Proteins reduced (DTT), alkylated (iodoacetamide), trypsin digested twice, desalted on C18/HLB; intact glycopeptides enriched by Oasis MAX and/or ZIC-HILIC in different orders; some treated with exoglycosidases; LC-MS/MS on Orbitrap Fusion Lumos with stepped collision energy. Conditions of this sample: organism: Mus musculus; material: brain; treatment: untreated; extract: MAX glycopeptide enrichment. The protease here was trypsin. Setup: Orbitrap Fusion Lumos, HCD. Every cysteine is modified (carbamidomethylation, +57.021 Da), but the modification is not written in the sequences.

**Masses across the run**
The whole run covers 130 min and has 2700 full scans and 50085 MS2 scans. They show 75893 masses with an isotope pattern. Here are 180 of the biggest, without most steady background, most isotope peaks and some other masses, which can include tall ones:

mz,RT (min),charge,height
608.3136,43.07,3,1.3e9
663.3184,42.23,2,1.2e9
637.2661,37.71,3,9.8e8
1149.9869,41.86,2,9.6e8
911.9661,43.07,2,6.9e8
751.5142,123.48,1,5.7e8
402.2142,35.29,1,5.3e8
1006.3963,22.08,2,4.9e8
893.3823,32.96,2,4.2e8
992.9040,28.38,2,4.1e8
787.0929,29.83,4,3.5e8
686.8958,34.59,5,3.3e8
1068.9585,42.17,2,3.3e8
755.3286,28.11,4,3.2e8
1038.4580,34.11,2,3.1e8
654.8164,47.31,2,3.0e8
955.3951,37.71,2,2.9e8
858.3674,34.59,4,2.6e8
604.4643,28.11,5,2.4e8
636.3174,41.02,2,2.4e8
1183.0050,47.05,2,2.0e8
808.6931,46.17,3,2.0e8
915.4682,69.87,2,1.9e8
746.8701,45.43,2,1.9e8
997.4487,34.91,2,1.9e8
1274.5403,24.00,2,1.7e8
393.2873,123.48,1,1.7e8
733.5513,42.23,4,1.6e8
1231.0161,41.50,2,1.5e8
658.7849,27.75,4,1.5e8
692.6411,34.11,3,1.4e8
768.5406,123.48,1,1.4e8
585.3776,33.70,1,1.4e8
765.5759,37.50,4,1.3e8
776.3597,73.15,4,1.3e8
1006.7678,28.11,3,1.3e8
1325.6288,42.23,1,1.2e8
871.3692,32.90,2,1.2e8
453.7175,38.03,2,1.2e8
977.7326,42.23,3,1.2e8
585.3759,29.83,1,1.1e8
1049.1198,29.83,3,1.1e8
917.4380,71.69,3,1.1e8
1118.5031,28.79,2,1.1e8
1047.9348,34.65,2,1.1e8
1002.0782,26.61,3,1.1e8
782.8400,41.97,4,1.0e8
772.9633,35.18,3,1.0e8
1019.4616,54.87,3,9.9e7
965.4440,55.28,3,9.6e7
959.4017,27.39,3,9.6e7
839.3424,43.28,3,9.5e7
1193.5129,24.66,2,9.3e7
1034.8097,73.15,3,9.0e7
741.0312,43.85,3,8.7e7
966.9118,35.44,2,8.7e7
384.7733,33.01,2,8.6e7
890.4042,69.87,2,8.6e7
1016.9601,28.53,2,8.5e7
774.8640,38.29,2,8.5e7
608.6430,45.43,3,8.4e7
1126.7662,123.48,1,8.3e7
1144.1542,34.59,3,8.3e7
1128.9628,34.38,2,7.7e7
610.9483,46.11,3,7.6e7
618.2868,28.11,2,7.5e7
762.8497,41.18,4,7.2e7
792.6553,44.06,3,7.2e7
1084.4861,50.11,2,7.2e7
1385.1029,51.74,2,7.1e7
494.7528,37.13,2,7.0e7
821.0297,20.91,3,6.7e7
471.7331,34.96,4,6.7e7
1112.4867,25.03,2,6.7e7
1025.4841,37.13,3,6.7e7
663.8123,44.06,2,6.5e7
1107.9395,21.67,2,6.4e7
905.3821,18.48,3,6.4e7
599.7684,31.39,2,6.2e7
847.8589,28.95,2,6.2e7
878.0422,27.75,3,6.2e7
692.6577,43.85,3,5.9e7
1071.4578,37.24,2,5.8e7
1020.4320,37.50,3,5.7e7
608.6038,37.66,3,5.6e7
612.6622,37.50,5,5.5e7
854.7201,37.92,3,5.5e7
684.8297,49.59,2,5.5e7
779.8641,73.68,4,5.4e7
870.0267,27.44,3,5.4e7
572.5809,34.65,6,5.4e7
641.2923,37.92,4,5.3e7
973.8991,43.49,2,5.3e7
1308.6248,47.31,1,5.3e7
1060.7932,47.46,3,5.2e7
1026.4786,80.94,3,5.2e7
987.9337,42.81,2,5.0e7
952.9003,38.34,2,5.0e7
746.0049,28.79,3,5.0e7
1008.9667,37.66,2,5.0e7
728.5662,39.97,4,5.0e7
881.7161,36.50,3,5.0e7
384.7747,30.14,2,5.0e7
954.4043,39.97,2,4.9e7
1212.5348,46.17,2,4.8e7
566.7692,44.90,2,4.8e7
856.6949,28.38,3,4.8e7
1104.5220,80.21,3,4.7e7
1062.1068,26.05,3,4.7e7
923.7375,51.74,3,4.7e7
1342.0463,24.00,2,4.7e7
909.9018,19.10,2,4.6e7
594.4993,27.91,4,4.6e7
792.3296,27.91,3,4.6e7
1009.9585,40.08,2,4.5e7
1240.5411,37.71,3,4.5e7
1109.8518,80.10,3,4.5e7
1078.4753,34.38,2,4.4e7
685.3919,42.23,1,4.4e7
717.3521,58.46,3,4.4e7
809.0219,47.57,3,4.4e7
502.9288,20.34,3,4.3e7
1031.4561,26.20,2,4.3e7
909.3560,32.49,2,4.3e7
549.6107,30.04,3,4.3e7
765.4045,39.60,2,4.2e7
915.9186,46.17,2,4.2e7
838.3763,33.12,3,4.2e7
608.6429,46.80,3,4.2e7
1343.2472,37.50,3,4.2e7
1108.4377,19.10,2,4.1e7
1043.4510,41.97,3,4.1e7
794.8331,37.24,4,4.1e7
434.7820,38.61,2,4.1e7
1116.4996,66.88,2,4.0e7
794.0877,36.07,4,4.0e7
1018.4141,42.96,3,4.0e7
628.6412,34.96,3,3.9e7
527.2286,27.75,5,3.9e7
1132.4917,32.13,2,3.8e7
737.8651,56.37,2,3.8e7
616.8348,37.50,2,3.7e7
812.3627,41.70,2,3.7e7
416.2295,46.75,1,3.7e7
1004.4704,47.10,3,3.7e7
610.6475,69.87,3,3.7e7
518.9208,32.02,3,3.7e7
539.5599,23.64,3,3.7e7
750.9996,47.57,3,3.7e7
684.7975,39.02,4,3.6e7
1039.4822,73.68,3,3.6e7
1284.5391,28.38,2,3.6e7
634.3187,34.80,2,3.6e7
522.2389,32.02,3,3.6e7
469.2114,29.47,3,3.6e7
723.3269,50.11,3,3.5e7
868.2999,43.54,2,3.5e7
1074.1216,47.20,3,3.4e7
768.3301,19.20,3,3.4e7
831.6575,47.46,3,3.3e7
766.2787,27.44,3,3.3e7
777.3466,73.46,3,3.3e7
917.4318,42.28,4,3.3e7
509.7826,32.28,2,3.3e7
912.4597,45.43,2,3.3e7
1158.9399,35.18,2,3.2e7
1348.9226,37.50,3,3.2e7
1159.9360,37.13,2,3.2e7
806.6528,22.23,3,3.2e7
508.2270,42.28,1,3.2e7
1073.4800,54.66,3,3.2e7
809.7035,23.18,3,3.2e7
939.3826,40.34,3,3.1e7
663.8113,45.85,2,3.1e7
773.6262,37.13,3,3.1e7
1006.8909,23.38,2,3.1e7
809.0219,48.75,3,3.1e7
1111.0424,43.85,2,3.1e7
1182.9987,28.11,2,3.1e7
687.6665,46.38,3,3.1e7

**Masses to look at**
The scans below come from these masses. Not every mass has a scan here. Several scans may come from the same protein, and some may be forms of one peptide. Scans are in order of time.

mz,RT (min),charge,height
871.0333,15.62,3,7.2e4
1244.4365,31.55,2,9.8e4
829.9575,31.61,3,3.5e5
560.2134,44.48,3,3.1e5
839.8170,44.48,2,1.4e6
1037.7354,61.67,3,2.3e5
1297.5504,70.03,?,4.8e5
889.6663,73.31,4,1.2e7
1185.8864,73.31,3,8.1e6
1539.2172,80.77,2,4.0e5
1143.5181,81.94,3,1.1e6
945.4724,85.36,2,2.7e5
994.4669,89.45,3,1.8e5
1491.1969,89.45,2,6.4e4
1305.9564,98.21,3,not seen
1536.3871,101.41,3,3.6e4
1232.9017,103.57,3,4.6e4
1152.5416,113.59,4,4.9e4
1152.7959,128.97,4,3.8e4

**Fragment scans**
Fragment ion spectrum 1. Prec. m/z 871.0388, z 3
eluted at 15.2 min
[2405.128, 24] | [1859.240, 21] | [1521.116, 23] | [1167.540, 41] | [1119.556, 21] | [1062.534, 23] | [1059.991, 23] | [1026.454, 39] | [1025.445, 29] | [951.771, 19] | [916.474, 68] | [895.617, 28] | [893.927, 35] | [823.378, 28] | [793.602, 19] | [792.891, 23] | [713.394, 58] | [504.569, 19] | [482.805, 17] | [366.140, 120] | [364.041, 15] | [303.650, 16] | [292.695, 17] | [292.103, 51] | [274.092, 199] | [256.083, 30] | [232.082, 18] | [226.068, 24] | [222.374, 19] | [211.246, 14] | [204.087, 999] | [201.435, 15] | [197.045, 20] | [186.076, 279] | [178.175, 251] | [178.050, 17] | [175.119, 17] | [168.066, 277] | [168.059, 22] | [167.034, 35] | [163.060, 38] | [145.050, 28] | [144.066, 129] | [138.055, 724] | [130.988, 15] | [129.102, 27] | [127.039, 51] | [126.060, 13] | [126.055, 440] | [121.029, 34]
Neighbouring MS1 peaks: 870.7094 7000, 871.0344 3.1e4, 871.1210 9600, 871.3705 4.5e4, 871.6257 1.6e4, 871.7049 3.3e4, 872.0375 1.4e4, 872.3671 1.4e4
Ranked matches: no peptide assigned

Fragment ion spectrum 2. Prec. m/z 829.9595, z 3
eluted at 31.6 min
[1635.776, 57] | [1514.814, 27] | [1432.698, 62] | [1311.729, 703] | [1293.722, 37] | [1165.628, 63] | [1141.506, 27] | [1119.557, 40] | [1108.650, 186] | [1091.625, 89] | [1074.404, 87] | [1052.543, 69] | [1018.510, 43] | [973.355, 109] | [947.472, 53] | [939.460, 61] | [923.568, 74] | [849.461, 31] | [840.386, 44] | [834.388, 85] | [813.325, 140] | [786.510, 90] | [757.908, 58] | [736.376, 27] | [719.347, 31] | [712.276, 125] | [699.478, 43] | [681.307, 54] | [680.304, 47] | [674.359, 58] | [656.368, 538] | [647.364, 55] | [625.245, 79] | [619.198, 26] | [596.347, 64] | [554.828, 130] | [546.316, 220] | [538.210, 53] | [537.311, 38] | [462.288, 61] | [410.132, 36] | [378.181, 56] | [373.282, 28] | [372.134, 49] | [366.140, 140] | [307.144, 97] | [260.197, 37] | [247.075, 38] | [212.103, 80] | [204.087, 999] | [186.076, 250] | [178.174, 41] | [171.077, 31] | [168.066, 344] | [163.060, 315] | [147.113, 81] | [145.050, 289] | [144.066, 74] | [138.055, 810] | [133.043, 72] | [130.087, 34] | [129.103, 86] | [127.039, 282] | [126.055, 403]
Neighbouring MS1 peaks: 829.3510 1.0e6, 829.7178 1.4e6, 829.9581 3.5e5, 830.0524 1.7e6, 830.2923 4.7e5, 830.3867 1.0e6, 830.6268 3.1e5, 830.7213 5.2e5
Ranked matches:
* MDPNCSCSTGGSCTCTSSCACK (0.90)
Labelled peaks:
y7 813.325
y6 712.276
y8 973.355
y2 307.144
y9 1074.404
y1-H2O 129.103
y1 147.113
y5 625.245
C(cam) immonium 133.043
y3 378.181
y4 538.210
b2 247.075
y1-NH3 130.087

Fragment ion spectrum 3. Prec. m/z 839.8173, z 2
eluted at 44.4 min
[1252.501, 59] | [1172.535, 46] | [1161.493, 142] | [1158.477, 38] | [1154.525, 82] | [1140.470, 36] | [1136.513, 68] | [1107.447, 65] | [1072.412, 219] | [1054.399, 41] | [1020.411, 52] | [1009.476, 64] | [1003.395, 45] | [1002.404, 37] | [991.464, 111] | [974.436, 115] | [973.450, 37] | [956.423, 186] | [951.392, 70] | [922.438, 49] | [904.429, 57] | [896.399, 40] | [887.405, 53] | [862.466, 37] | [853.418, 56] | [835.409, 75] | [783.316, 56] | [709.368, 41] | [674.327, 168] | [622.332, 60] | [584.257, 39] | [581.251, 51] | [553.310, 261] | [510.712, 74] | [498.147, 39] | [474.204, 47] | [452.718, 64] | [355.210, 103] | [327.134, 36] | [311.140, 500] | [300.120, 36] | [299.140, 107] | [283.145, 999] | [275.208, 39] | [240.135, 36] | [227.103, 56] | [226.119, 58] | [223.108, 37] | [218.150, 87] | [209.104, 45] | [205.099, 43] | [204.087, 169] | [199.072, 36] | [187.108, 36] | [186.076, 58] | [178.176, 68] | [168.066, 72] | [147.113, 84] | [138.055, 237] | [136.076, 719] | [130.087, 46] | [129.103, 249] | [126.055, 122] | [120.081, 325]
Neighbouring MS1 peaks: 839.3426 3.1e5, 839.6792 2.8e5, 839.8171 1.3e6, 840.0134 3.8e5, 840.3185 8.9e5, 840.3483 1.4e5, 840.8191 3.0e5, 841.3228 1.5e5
Ranked matches:
* FYYSS[Phospho]GSSS[Phospho]PTHAK (0.90)
* FYYSS[Phospho]GSS[Phospho]SPTHAK (0.05)
Labelled peaks for the leading candidate:
a2 283.145
Y immonium 136.076
b2 311.140
F immonium 120.081
y5 553.310
y1-H2O 129.103
int YY-CO 299.140
y3 355.210
y2 218.150
y1 147.113
y10-H3PO4^2 510.712
y9 951.392
y11-H3PO4 1107.447
y6-H3PO4 622.332
y9-H3PO4 853.418
y10-H3PO4 1020.411
b3 474.204
y1-NH3 130.087
int HA 209.104
y7-H3PO4 709.368
int YY 327.134

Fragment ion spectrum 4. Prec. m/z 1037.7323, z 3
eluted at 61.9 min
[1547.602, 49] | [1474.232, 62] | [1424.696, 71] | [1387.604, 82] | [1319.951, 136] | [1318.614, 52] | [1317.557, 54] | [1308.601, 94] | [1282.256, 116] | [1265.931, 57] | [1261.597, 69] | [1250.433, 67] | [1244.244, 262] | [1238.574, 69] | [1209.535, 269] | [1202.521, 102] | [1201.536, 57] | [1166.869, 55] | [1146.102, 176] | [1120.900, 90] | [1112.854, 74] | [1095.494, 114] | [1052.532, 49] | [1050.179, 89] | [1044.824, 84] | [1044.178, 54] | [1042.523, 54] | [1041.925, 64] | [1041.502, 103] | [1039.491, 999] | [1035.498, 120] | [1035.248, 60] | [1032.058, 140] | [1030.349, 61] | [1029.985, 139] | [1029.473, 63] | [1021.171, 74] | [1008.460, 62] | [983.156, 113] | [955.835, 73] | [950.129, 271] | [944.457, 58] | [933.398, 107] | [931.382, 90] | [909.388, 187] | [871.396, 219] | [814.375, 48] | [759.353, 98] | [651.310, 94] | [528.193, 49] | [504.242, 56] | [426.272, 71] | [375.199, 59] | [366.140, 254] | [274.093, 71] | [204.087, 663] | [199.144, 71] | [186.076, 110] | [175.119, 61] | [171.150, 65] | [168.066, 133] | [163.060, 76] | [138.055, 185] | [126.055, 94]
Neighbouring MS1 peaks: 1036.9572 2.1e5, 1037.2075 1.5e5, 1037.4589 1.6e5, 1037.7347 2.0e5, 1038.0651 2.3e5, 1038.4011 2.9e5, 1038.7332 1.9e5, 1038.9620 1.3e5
Ranked matches:
* GGSGHCDCQAGYGGEACGQ[Deamidated]CGLGYFEAER (0.85)
Labelled peaks:
y7 871.396
parent-NH3^3 1032.058
y9 1041.502
y5 651.310
y17^2 931.382
b22^2 1120.900
y12 1387.604
b19^2 955.835
b12 1250.433
y1 175.119
b10 1030.349
y3 375.199
y10 1201.536
y4 504.242
y6 814.375

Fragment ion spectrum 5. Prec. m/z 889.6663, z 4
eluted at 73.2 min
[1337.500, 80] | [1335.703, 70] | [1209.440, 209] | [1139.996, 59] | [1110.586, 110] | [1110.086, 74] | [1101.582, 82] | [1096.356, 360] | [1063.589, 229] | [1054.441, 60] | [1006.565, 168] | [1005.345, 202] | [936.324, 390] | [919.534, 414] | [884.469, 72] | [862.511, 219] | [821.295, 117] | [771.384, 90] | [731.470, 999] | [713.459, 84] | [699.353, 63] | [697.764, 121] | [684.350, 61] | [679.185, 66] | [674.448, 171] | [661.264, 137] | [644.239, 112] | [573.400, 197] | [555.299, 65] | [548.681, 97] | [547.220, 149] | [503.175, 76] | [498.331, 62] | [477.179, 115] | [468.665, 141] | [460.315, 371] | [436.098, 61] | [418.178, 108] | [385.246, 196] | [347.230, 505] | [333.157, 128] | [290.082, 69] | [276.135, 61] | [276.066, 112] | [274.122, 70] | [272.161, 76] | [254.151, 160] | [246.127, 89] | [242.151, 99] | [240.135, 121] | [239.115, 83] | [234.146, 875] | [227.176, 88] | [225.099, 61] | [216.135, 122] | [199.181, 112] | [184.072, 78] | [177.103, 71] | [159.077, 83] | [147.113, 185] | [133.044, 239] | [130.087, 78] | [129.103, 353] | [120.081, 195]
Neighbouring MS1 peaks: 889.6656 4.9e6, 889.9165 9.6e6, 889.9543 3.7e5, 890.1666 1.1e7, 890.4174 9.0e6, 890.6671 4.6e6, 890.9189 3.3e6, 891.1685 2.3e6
Ranked matches:
* KECENCDCLQGFQLTHSLGGGTGSGMGTLLISK (0.99)
Labelled peaks:
y7 731.470
y2 234.146
y3 347.230
y9 919.534
b7 936.324
y4 460.315
b8 1096.356
y1-H2O 129.103
C(cam) immonium 133.044
y11 1063.589
y8 862.511
b9 1209.440
y5 573.400
int GTLL 385.246
F immonium 120.081
y1 147.113
y6 674.448
y10 1006.565
int GTL-H2O 254.151
b4 547.220
b7^2 468.665
b5 661.264
int QGF 333.157
y2-H2O 216.135
b11^2 697.764
b2-H2O 240.135
b6 821.295
b5-NH3 644.239
int LL-CO 199.181
int CD 276.066
y23^2 iso1 1110.586
b3 418.178
int LQ 242.151
b8^2 548.681
int CL-CO 246.127
int LL 227.176
y7-H2O 713.459
int GT 159.077
int TH 239.115
b10 1337.500
y1-NH3 130.087
int GTL 272.161
y23^2 1110.086
int CL 274.122
y15 1335.703
int EC 290.082
int FQ 276.135
int HS 225.099
int CDC 436.098
b17^2 1054.441

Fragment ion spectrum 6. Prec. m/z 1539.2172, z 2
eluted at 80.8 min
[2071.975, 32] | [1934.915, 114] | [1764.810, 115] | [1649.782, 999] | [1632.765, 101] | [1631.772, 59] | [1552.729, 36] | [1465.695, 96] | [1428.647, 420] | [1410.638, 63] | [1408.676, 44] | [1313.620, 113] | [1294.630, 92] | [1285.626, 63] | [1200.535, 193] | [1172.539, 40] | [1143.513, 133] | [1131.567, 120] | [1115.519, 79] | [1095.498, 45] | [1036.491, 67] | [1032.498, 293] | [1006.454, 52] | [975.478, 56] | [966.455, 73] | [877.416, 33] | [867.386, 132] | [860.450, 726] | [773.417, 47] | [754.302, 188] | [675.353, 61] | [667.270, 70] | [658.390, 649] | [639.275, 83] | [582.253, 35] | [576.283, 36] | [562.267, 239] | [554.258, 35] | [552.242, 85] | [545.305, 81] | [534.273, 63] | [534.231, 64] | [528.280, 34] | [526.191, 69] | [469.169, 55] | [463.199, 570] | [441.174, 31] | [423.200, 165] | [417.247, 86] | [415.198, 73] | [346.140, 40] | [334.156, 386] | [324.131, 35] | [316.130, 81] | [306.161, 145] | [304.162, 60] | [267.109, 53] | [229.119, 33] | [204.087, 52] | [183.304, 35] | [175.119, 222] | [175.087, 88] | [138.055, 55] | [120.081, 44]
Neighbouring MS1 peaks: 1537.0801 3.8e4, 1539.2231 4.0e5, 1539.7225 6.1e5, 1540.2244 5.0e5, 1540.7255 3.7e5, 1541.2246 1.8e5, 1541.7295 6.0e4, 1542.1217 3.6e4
Ranked matches:
* FWEVISDEHGIDPSGNYVGDSDLQLER (0.99)
Labelled peaks:
y15 1649.782
y7 860.450
y5 658.390
b3 463.199
b12 1428.647
b2 334.156
y9 1032.498
b4 562.267
y1 175.119
b10 1200.535
int HGID 423.200
a2 306.161
b9 1143.513
y10 1131.567
y16 1764.810
y18 1934.915
b11 1313.620
y15-NH3 1632.765
y13 1465.695
y11 1294.630
y3 417.247
y4 545.305
int WE 316.130
a9 1115.519
int WEV 415.198
y19^2 1036.491
a4 534.273
a11 1285.626
b12-H2O 1410.638
b5 675.353
y2 304.162
y15-H2O 1631.772
y8 975.478
int SDEH 469.169
int EH 267.109
b8 1006.454
y6 773.417
y12 1408.676
F immonium 120.081
a10 1172.539
y14 1552.729
int EHG 324.131
y4-NH3 528.280
int EV 229.119
b7 877.416
y19 2071.975

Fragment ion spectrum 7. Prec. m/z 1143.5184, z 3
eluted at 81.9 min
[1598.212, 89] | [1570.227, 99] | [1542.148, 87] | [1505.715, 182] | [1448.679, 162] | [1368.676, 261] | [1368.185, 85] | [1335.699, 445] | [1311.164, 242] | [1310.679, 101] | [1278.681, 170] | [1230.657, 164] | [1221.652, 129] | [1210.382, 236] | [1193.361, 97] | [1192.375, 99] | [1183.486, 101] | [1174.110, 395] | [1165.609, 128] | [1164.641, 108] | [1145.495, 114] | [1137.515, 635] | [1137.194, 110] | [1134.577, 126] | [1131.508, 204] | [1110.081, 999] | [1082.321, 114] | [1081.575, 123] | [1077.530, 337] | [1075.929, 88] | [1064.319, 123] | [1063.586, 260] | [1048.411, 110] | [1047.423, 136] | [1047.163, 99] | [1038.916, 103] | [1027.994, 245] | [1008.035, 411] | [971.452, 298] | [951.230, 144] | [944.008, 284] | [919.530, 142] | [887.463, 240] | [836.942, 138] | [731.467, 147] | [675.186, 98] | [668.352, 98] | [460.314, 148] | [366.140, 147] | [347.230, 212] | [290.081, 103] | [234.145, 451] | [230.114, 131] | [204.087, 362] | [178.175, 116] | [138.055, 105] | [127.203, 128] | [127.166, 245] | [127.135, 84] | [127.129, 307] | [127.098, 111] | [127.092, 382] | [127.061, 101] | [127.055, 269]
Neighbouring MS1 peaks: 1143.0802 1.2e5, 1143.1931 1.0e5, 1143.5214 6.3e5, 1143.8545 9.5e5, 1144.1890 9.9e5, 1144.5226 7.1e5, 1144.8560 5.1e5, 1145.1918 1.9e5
Against scan 5, this peptide measures about 127.10 Da lighter. The peaks in common include that scan's y2, y3, y4, y7, y9, y11, y15 and y23^2. Shifted by that mass: scan 5's b9 to 1082.321 (b8 here), b10 to 1210.382 (b9 here).
Ranked matches:
* ECEN[Deamidated]CDCLQGFQLTHSLGGGTGSGMGTLLISK (0.55)
Labelled peaks:
y23^2 1110.081
parent-H2O^3 1137.515
y2 234.145
y15 1335.699
y21^2 1008.035
y24^2 1174.110
y20^2 944.008
y27^2 iso1 1368.676
y11 1063.586
y19^2 887.463
b9 1210.382
y3 347.230
y29^2 1505.715
y14 1278.681
y25^2 1230.657
y4 460.314
y7 731.467
b7-H2O 951.230
y9 919.530
y18^2 836.942
b17^2 1047.423
y13 1221.652
y24-NH3^2 1165.609
b8-H2O 1064.319
y22^2 1081.575
b8 1082.321
y12 1164.641
b17-NH3^2 1038.916
b2 290.081
b21^2 1183.486
y26^2 1310.679
y30^3 1047.163
b9-H2O 1192.375
y30^2 1570.227
y15^2 668.352
b9-NH3 1193.361
b30^2 1598.212
b18^2 1075.929
y27^2 1368.185

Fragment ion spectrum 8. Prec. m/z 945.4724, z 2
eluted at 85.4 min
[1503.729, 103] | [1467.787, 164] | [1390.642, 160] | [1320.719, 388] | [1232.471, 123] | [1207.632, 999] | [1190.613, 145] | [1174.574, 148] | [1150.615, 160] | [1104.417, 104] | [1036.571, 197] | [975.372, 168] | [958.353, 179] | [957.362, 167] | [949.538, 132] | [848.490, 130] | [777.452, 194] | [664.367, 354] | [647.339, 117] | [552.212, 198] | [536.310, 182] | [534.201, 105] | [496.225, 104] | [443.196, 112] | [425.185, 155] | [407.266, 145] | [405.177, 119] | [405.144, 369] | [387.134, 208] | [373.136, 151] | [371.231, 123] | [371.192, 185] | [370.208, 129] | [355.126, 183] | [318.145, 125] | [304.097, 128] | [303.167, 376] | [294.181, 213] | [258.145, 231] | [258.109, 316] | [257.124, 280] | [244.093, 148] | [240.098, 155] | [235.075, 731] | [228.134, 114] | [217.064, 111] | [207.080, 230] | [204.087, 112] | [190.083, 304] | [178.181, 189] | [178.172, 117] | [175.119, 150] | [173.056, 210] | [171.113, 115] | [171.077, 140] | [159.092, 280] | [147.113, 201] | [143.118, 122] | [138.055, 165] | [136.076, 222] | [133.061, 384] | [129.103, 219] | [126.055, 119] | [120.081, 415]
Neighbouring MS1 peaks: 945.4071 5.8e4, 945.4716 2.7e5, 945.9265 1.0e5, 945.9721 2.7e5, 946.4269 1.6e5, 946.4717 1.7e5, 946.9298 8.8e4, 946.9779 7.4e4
Ranked matches:
* M[Oxidation]SSTFIGNSTAIQELFK (0.99)
Labelled peaks:
y11 1207.632
b2 235.075
F immonium 120.081
y12 1320.719
b4-H2O 405.144
y5 664.367
b3-CH4SO 258.109
a2 207.080
y1-H2O 129.103
y2 294.181
y1 147.113
b5-H2O 552.212
y9 1036.571
y6 777.452
int IQE 371.192
y4 536.310
y13 1467.787
y10 1150.615
y3 407.266
y11-NH3 1190.613
b2-CH4SO 171.077
y8 949.538
y7 848.490
b3-H2O 304.097
int IG-CO 143.118
y5-NH3 647.339
int IG 171.113
b2-H2O 217.064

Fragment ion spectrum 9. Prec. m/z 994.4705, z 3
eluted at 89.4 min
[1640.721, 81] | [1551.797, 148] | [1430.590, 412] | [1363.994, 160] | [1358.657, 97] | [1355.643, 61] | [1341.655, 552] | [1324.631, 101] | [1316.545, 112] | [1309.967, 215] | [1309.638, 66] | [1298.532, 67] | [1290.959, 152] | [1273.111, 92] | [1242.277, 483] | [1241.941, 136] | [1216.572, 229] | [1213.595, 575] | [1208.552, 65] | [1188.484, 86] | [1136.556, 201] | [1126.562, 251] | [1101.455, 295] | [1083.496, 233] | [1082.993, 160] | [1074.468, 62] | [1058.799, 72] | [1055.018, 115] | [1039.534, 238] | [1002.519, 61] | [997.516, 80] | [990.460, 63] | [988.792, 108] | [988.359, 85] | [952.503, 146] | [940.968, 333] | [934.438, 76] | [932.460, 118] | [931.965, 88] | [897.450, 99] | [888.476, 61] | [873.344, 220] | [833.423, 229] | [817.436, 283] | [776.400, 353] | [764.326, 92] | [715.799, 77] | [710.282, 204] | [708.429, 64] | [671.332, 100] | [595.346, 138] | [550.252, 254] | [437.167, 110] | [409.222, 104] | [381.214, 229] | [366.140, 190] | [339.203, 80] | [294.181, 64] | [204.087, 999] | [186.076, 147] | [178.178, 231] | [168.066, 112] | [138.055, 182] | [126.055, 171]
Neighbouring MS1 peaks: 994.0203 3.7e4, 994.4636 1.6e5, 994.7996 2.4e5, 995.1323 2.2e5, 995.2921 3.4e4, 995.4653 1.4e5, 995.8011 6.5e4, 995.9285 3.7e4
Ranked matches:
* GSEYLCYDLSQNPIQSSSDEITLSFK (0.99)
Labelled peaks:
y11 1213.595
y12 1341.655
b12 1430.590
y14^2 776.400
y17^2 940.968
b9 1101.455
b5 550.252
y10 1126.562
y9 1039.534
y21^2 1216.572
y3 381.214
y15^2 833.423
b7 873.344
b6 710.282
y20^2 1136.556
y14 1551.797
y8 952.503
y5 595.346
y17-NH3^2 932.460
y19^2 1055.018
b11 1316.545
b4 437.167
parent-NH3^3 988.792
y12-NH3 1324.631
y12^2 671.332
y16^2 897.450
y22^2 1273.111
y17-H2O^2 931.965
b10 1188.484
b14 1640.721
int PIQ 339.203
y18^2 997.516
b11-H2O 1298.532
y6 708.429
y2 294.181

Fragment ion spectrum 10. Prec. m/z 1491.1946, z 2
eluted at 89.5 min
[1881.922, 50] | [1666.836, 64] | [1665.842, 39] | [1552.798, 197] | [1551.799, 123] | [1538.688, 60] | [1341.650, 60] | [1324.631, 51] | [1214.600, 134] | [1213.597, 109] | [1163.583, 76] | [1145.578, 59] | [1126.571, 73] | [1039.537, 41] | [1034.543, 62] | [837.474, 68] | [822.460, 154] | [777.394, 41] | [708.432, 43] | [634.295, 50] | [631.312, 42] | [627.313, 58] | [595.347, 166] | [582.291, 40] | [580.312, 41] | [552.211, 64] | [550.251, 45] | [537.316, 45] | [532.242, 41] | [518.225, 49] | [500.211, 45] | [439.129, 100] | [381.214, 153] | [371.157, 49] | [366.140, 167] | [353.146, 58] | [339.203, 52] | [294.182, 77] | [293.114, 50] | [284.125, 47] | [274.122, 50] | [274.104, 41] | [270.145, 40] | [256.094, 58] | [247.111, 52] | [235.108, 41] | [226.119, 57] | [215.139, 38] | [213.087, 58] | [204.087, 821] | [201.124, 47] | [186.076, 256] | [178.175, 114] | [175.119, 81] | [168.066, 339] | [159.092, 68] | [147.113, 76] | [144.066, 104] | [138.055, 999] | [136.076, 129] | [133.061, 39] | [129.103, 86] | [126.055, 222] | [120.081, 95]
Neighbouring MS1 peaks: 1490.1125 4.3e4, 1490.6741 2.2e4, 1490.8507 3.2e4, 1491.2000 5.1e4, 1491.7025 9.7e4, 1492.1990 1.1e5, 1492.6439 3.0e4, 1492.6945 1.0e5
The same neutral mass as scan 9, at another charge and at about the same time. Recurring here: scan 9's y3, y5, y6, y9, y10, y11, y12 and y14.
Ranked matches:
* GSEYLCYDLSQNPIQSSSDEITLSFK (0.99)
Labelled peaks:
y14 iso1 1552.798
y5 595.347
y3 381.214
y11 iso1 1214.600
Y immonium 136.076
y14 1551.799
y11 1213.597
int CYD 439.129
F immonium 120.081
y1-H2O 129.103
y2 294.182
y1 147.113
y10 1126.571
y7 837.474
y15 iso1 1666.836
int LCYD 552.211
y12 1341.650
b3-H2O 256.094
int PIQ 339.203
y12-NH3 1324.631
b5 550.251
y6 708.432
b5-H2O 532.242
b3 274.104
y9 1039.537
y15 1665.842

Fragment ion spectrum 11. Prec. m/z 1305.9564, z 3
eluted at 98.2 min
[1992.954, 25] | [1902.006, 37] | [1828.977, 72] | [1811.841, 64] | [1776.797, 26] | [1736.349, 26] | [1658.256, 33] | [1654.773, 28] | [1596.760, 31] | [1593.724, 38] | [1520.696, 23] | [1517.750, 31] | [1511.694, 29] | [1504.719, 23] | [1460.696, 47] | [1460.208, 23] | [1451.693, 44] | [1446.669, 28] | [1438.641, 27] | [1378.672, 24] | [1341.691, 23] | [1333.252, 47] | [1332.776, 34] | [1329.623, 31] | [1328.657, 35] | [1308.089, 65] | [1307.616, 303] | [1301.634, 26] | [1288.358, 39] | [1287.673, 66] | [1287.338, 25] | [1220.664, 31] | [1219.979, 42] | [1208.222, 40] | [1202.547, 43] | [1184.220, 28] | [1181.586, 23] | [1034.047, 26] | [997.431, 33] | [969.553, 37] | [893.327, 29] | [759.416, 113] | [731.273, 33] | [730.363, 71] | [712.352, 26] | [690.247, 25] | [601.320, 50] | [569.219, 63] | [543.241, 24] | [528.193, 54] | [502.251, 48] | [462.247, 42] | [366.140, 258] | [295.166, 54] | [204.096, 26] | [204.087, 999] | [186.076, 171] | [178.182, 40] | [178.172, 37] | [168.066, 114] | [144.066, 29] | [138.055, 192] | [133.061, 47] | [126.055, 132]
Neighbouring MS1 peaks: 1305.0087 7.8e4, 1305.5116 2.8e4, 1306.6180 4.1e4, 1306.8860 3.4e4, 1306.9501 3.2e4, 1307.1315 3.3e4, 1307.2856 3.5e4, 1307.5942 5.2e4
Ranked matches:
* VSDTVVEPYNATLSIHQLVENTDETYCIDNEALY (0.60)
Labelled peaks:
b7 730.363
y2 295.166
b6 601.320
b5 502.251
b26-NH3^2 1451.693
y27^2 1593.724
y28^2 1658.256
y8 997.431
b28^2 1596.760
b19^2 1034.047
b7-H2O 712.352
b25^2 1378.672
b26^2 1460.208

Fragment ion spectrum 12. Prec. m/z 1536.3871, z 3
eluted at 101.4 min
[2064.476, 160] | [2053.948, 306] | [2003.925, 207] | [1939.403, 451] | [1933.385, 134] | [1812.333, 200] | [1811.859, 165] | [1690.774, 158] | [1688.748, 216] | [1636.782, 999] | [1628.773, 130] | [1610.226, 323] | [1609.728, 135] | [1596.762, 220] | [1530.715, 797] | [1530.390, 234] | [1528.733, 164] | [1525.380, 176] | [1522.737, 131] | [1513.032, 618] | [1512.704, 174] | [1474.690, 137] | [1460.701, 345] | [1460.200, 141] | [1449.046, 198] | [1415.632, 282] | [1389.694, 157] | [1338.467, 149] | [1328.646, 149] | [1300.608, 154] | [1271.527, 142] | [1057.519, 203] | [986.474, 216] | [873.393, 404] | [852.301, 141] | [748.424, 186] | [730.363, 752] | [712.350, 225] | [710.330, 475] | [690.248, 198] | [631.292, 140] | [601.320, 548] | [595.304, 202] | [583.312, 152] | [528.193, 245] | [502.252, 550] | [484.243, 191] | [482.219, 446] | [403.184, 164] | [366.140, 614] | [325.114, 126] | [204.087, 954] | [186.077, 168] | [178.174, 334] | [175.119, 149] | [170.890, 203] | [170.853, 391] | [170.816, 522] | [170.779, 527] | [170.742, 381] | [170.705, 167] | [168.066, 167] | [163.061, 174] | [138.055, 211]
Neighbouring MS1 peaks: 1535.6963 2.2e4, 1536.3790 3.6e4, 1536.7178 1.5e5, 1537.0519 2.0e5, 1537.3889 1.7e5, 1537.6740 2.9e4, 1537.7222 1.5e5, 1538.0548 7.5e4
Ranked matches:
* VSDTVVEPYNATLSIHQLVENTDETYCIDNEALYDICFR (0.90)
Labelled peaks:
parent-NH3^3 1530.715
b7 730.363
b5 502.252
b6 601.320
y5 710.330
y32^2 1939.403
y3 482.219
y6 873.393
b26^2 iso1 1460.701
y26^2 iso1 1610.226
y11 1415.632
parent-H2O^3 1530.390
b7-H2O 712.350
b28^2 1596.762
y7 986.474
y13 1688.748
y33^2 2003.925
y8 1057.519
y4 595.304
b5-H2O 484.243
b4 403.184
b13 1389.694
y10 1300.608
b6-H2O 583.312
y1 175.119
b26^2 1460.200
y26^2 1609.728

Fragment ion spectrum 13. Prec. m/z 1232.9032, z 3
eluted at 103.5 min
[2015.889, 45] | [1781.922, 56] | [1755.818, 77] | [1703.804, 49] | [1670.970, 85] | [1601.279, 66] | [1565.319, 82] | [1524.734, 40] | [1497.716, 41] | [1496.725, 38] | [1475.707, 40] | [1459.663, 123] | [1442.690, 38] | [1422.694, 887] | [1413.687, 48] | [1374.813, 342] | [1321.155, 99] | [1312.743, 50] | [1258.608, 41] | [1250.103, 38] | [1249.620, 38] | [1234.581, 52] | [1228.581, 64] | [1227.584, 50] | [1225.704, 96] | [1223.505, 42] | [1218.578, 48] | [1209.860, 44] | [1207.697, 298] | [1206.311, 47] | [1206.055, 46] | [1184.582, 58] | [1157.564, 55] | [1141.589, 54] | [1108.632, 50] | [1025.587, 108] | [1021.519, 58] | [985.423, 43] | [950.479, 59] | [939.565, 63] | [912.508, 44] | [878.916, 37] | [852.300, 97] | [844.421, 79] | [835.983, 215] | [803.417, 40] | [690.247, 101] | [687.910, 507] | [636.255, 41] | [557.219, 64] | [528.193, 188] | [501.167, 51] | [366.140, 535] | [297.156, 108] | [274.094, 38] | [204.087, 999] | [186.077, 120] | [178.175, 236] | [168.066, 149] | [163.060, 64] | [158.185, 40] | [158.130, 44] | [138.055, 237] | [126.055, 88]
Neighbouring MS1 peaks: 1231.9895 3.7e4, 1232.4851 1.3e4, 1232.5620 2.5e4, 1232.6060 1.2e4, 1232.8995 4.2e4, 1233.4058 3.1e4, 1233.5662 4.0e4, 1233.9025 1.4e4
Ranked matches:
* TQVFGPVDPTVN[Glycan:HexNAc2Hex4]TTYAFFNTFFK with an M+1 precursor (0.90)
Labelled peaks:
ox HexNAc 204.087
Y1^2 1422.694
ox HexHexNAc 366.140
ox HexNAc fragment 138.055
ox Hex2HexNAc 528.193
ox HexNAc-2H2O 168.066
ox HexNAc-H2O 186.077
Y0^2 1321.155
b8 844.421
y7 950.479
y9 1184.582
y8 1021.519
b11 1141.589
y6 803.417

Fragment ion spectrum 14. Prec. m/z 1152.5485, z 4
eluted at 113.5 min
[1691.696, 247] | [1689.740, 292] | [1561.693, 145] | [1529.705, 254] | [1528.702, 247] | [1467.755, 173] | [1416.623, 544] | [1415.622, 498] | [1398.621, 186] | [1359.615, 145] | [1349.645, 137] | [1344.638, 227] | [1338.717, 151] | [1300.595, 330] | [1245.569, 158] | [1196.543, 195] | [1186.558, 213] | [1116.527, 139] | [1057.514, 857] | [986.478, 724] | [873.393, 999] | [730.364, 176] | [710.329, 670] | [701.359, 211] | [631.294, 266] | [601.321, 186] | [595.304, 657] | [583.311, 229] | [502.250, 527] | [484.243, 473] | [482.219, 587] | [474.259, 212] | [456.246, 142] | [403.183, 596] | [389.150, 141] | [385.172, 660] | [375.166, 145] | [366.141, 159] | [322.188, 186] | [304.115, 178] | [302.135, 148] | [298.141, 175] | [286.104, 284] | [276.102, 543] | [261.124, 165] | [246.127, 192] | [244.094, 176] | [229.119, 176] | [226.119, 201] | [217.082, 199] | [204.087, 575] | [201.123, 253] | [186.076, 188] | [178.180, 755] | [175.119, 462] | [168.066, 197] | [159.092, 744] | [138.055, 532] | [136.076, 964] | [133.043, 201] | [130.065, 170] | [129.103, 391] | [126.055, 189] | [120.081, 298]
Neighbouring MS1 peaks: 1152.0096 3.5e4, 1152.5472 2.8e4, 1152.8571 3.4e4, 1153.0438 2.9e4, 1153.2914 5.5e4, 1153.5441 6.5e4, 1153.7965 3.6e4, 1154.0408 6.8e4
Same neutral mass as scan 12, in a different charge state, but 12 min later. Recurring here: scan 12's y3, y4, y5, y6, y7, y8, y10 and y11.
Ranked matches:
* VSDTVVEPYNATLSIHQLVENTDETYCIDNEALYDICFR (0.90)
Labelled peaks:
y6 873.393
Y immonium 136.076
y8 1057.514
y7 986.478
y5 710.329
b4-H2O 385.172
y4 595.304
b4 403.183
y3 482.219
y11 iso1 1416.623
b5 502.250
y11 1415.622
b5-H2O 484.243
y1 175.119
y10 1300.595
F immonium 120.081
int SDT-H2O 286.104
y12 iso1 1529.705
int TV 201.123
y12 1528.702
b6-H2O 583.311
y9 1186.558
a5 474.259
C(cam) immonium 133.043
int DT 217.082
y2 322.188
b6 601.321
int SDT 304.115
int VE 229.119
b7 730.364
int EN 244.094
int PY 261.124
b3 302.135
int PYN 375.166
int LVEN 456.246
int CID 389.150

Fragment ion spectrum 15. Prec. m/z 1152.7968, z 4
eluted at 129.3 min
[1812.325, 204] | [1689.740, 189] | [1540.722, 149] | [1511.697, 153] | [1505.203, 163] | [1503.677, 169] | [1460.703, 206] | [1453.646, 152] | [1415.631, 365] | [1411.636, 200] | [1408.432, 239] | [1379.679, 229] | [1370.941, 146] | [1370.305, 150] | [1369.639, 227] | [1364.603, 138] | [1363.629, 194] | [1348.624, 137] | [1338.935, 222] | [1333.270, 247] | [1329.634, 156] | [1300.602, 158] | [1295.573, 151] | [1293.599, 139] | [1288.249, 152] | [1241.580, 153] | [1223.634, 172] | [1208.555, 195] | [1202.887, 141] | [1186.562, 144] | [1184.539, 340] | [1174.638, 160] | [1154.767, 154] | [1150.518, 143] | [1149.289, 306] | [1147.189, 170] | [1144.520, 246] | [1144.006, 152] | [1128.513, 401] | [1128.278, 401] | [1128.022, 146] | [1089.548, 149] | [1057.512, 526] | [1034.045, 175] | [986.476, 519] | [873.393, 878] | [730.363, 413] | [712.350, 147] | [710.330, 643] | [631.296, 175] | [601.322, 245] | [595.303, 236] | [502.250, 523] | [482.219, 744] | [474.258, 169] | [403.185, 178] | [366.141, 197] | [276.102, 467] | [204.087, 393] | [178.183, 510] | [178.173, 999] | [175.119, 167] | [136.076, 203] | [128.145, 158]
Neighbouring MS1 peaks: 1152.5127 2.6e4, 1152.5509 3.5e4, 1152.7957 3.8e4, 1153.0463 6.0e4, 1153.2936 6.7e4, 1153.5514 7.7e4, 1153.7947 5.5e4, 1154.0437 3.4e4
Ranked matches:
* VSDTVVEPYNATLSIHQLVENTDETYCIDNEALYDICFR with an M+1 precursor (0.80)
* VSDTVVEPYNATLSIHQLVEN[Deamidated]TDETYCIDNEALYDICFR (0.05)
Labelled peaks for the leading candidate:
y6 873.393
y3 482.219
y5 710.330
y8 1057.512
b5 502.250
y7 986.476
b7 730.363
y11 1415.631
b6 601.322
y4 595.303
Y immonium 136.076
b4 403.185
b19^2 1034.045
a5 474.258
y1 175.119
y10 1300.602
y12-NH3 1511.697
b7-H2O 712.350
y9 1186.562

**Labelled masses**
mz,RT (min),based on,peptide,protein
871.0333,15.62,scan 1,no label,-
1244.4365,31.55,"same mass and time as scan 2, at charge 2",MDPNCSCSTGGSCTCTSSCACK,Mt1
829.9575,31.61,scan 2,MDPNCSCSTGGSCTCTSSCACK,Mt1
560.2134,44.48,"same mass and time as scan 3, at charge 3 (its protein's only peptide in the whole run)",FYYSS[Phospho]GSSS[Phospho]PTHAK (site uncertain),Cldn11 (rests on one peptide)
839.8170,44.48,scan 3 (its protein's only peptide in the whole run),FYYSS[Phospho]GSSS[Phospho]PTHAK (site uncertain),Cldn11 (rests on one peptide)
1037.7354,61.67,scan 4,GGSGHCDCQAGYGGEACGQ[Deamidated]CGLGYFEAER,Creld1
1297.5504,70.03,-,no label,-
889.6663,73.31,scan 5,KECENCDCLQGFQLTHSLGGGTGSGMGTLLISK,Tubb3 (or a close relative)
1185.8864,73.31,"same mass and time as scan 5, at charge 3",KECENCDCLQGFQLTHSLGGGTGSGMGTLLISK,Tubb3 (or a close relative)
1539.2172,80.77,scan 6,FWEVISDEHGIDPSGNYVGDSDLQLER,Tubb3 (or a close relative)
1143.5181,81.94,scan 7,ECEN[Deamidated]CDCLQGFQLTHSLGGGTGSGMGTLLISK (uncertain),"Tubb3 (or a close relative), if the peptide is right"
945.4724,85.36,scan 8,M[Oxidation]SSTFIGNSTAIQELFK,Tubb3 (or a close relative)
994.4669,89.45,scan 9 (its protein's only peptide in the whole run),GSEYLCYDLSQNPIQSSSDEITLSFK,Nrxn3 (or a close relative) (rests on one peptide)
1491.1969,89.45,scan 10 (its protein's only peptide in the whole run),GSEYLCYDLSQNPIQSSSDEITLSFK,Nrxn3 (or a close relative) (rests on one peptide)
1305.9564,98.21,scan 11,VSDTVVEPYNATLSIHQLVENTDETYCIDNEALY (uncertain),"Tubb3 (or a close relative), if the peptide is right"
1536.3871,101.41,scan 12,VSDTVVEPYNATLSIHQLVENTDETYCIDNEALYDICFR,Tubb3 (or a close relative)
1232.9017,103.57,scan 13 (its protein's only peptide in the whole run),TQVFGPVDPTVN[Glycan:HexNAc2Hex4]TTYAFFNTFFK with an M+1 precursor,Hexb (rests on one peptide)
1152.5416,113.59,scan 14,VSDTVVEPYNATLSIHQLVENTDETYCIDNEALYDICFR,Tubb3 (or a close relative)
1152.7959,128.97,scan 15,VSDTVVEPYNATLSIHQLVENTDETYCIDNEALYDICFR with an M+1 precursor (uncertain),Tubb3 (or a close relative)

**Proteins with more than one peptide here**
- Scans 5, 6, 8, 12, 14 and 15: 4 peptides of Tubulin beta-3 chain (Tubb3, Q9ERD7). These scans cover residues 20-46, 122-154, 175-213 and 363-379 of its 450 residues. Each could also come from a close relative. Scans 7 and 11 may belong here too.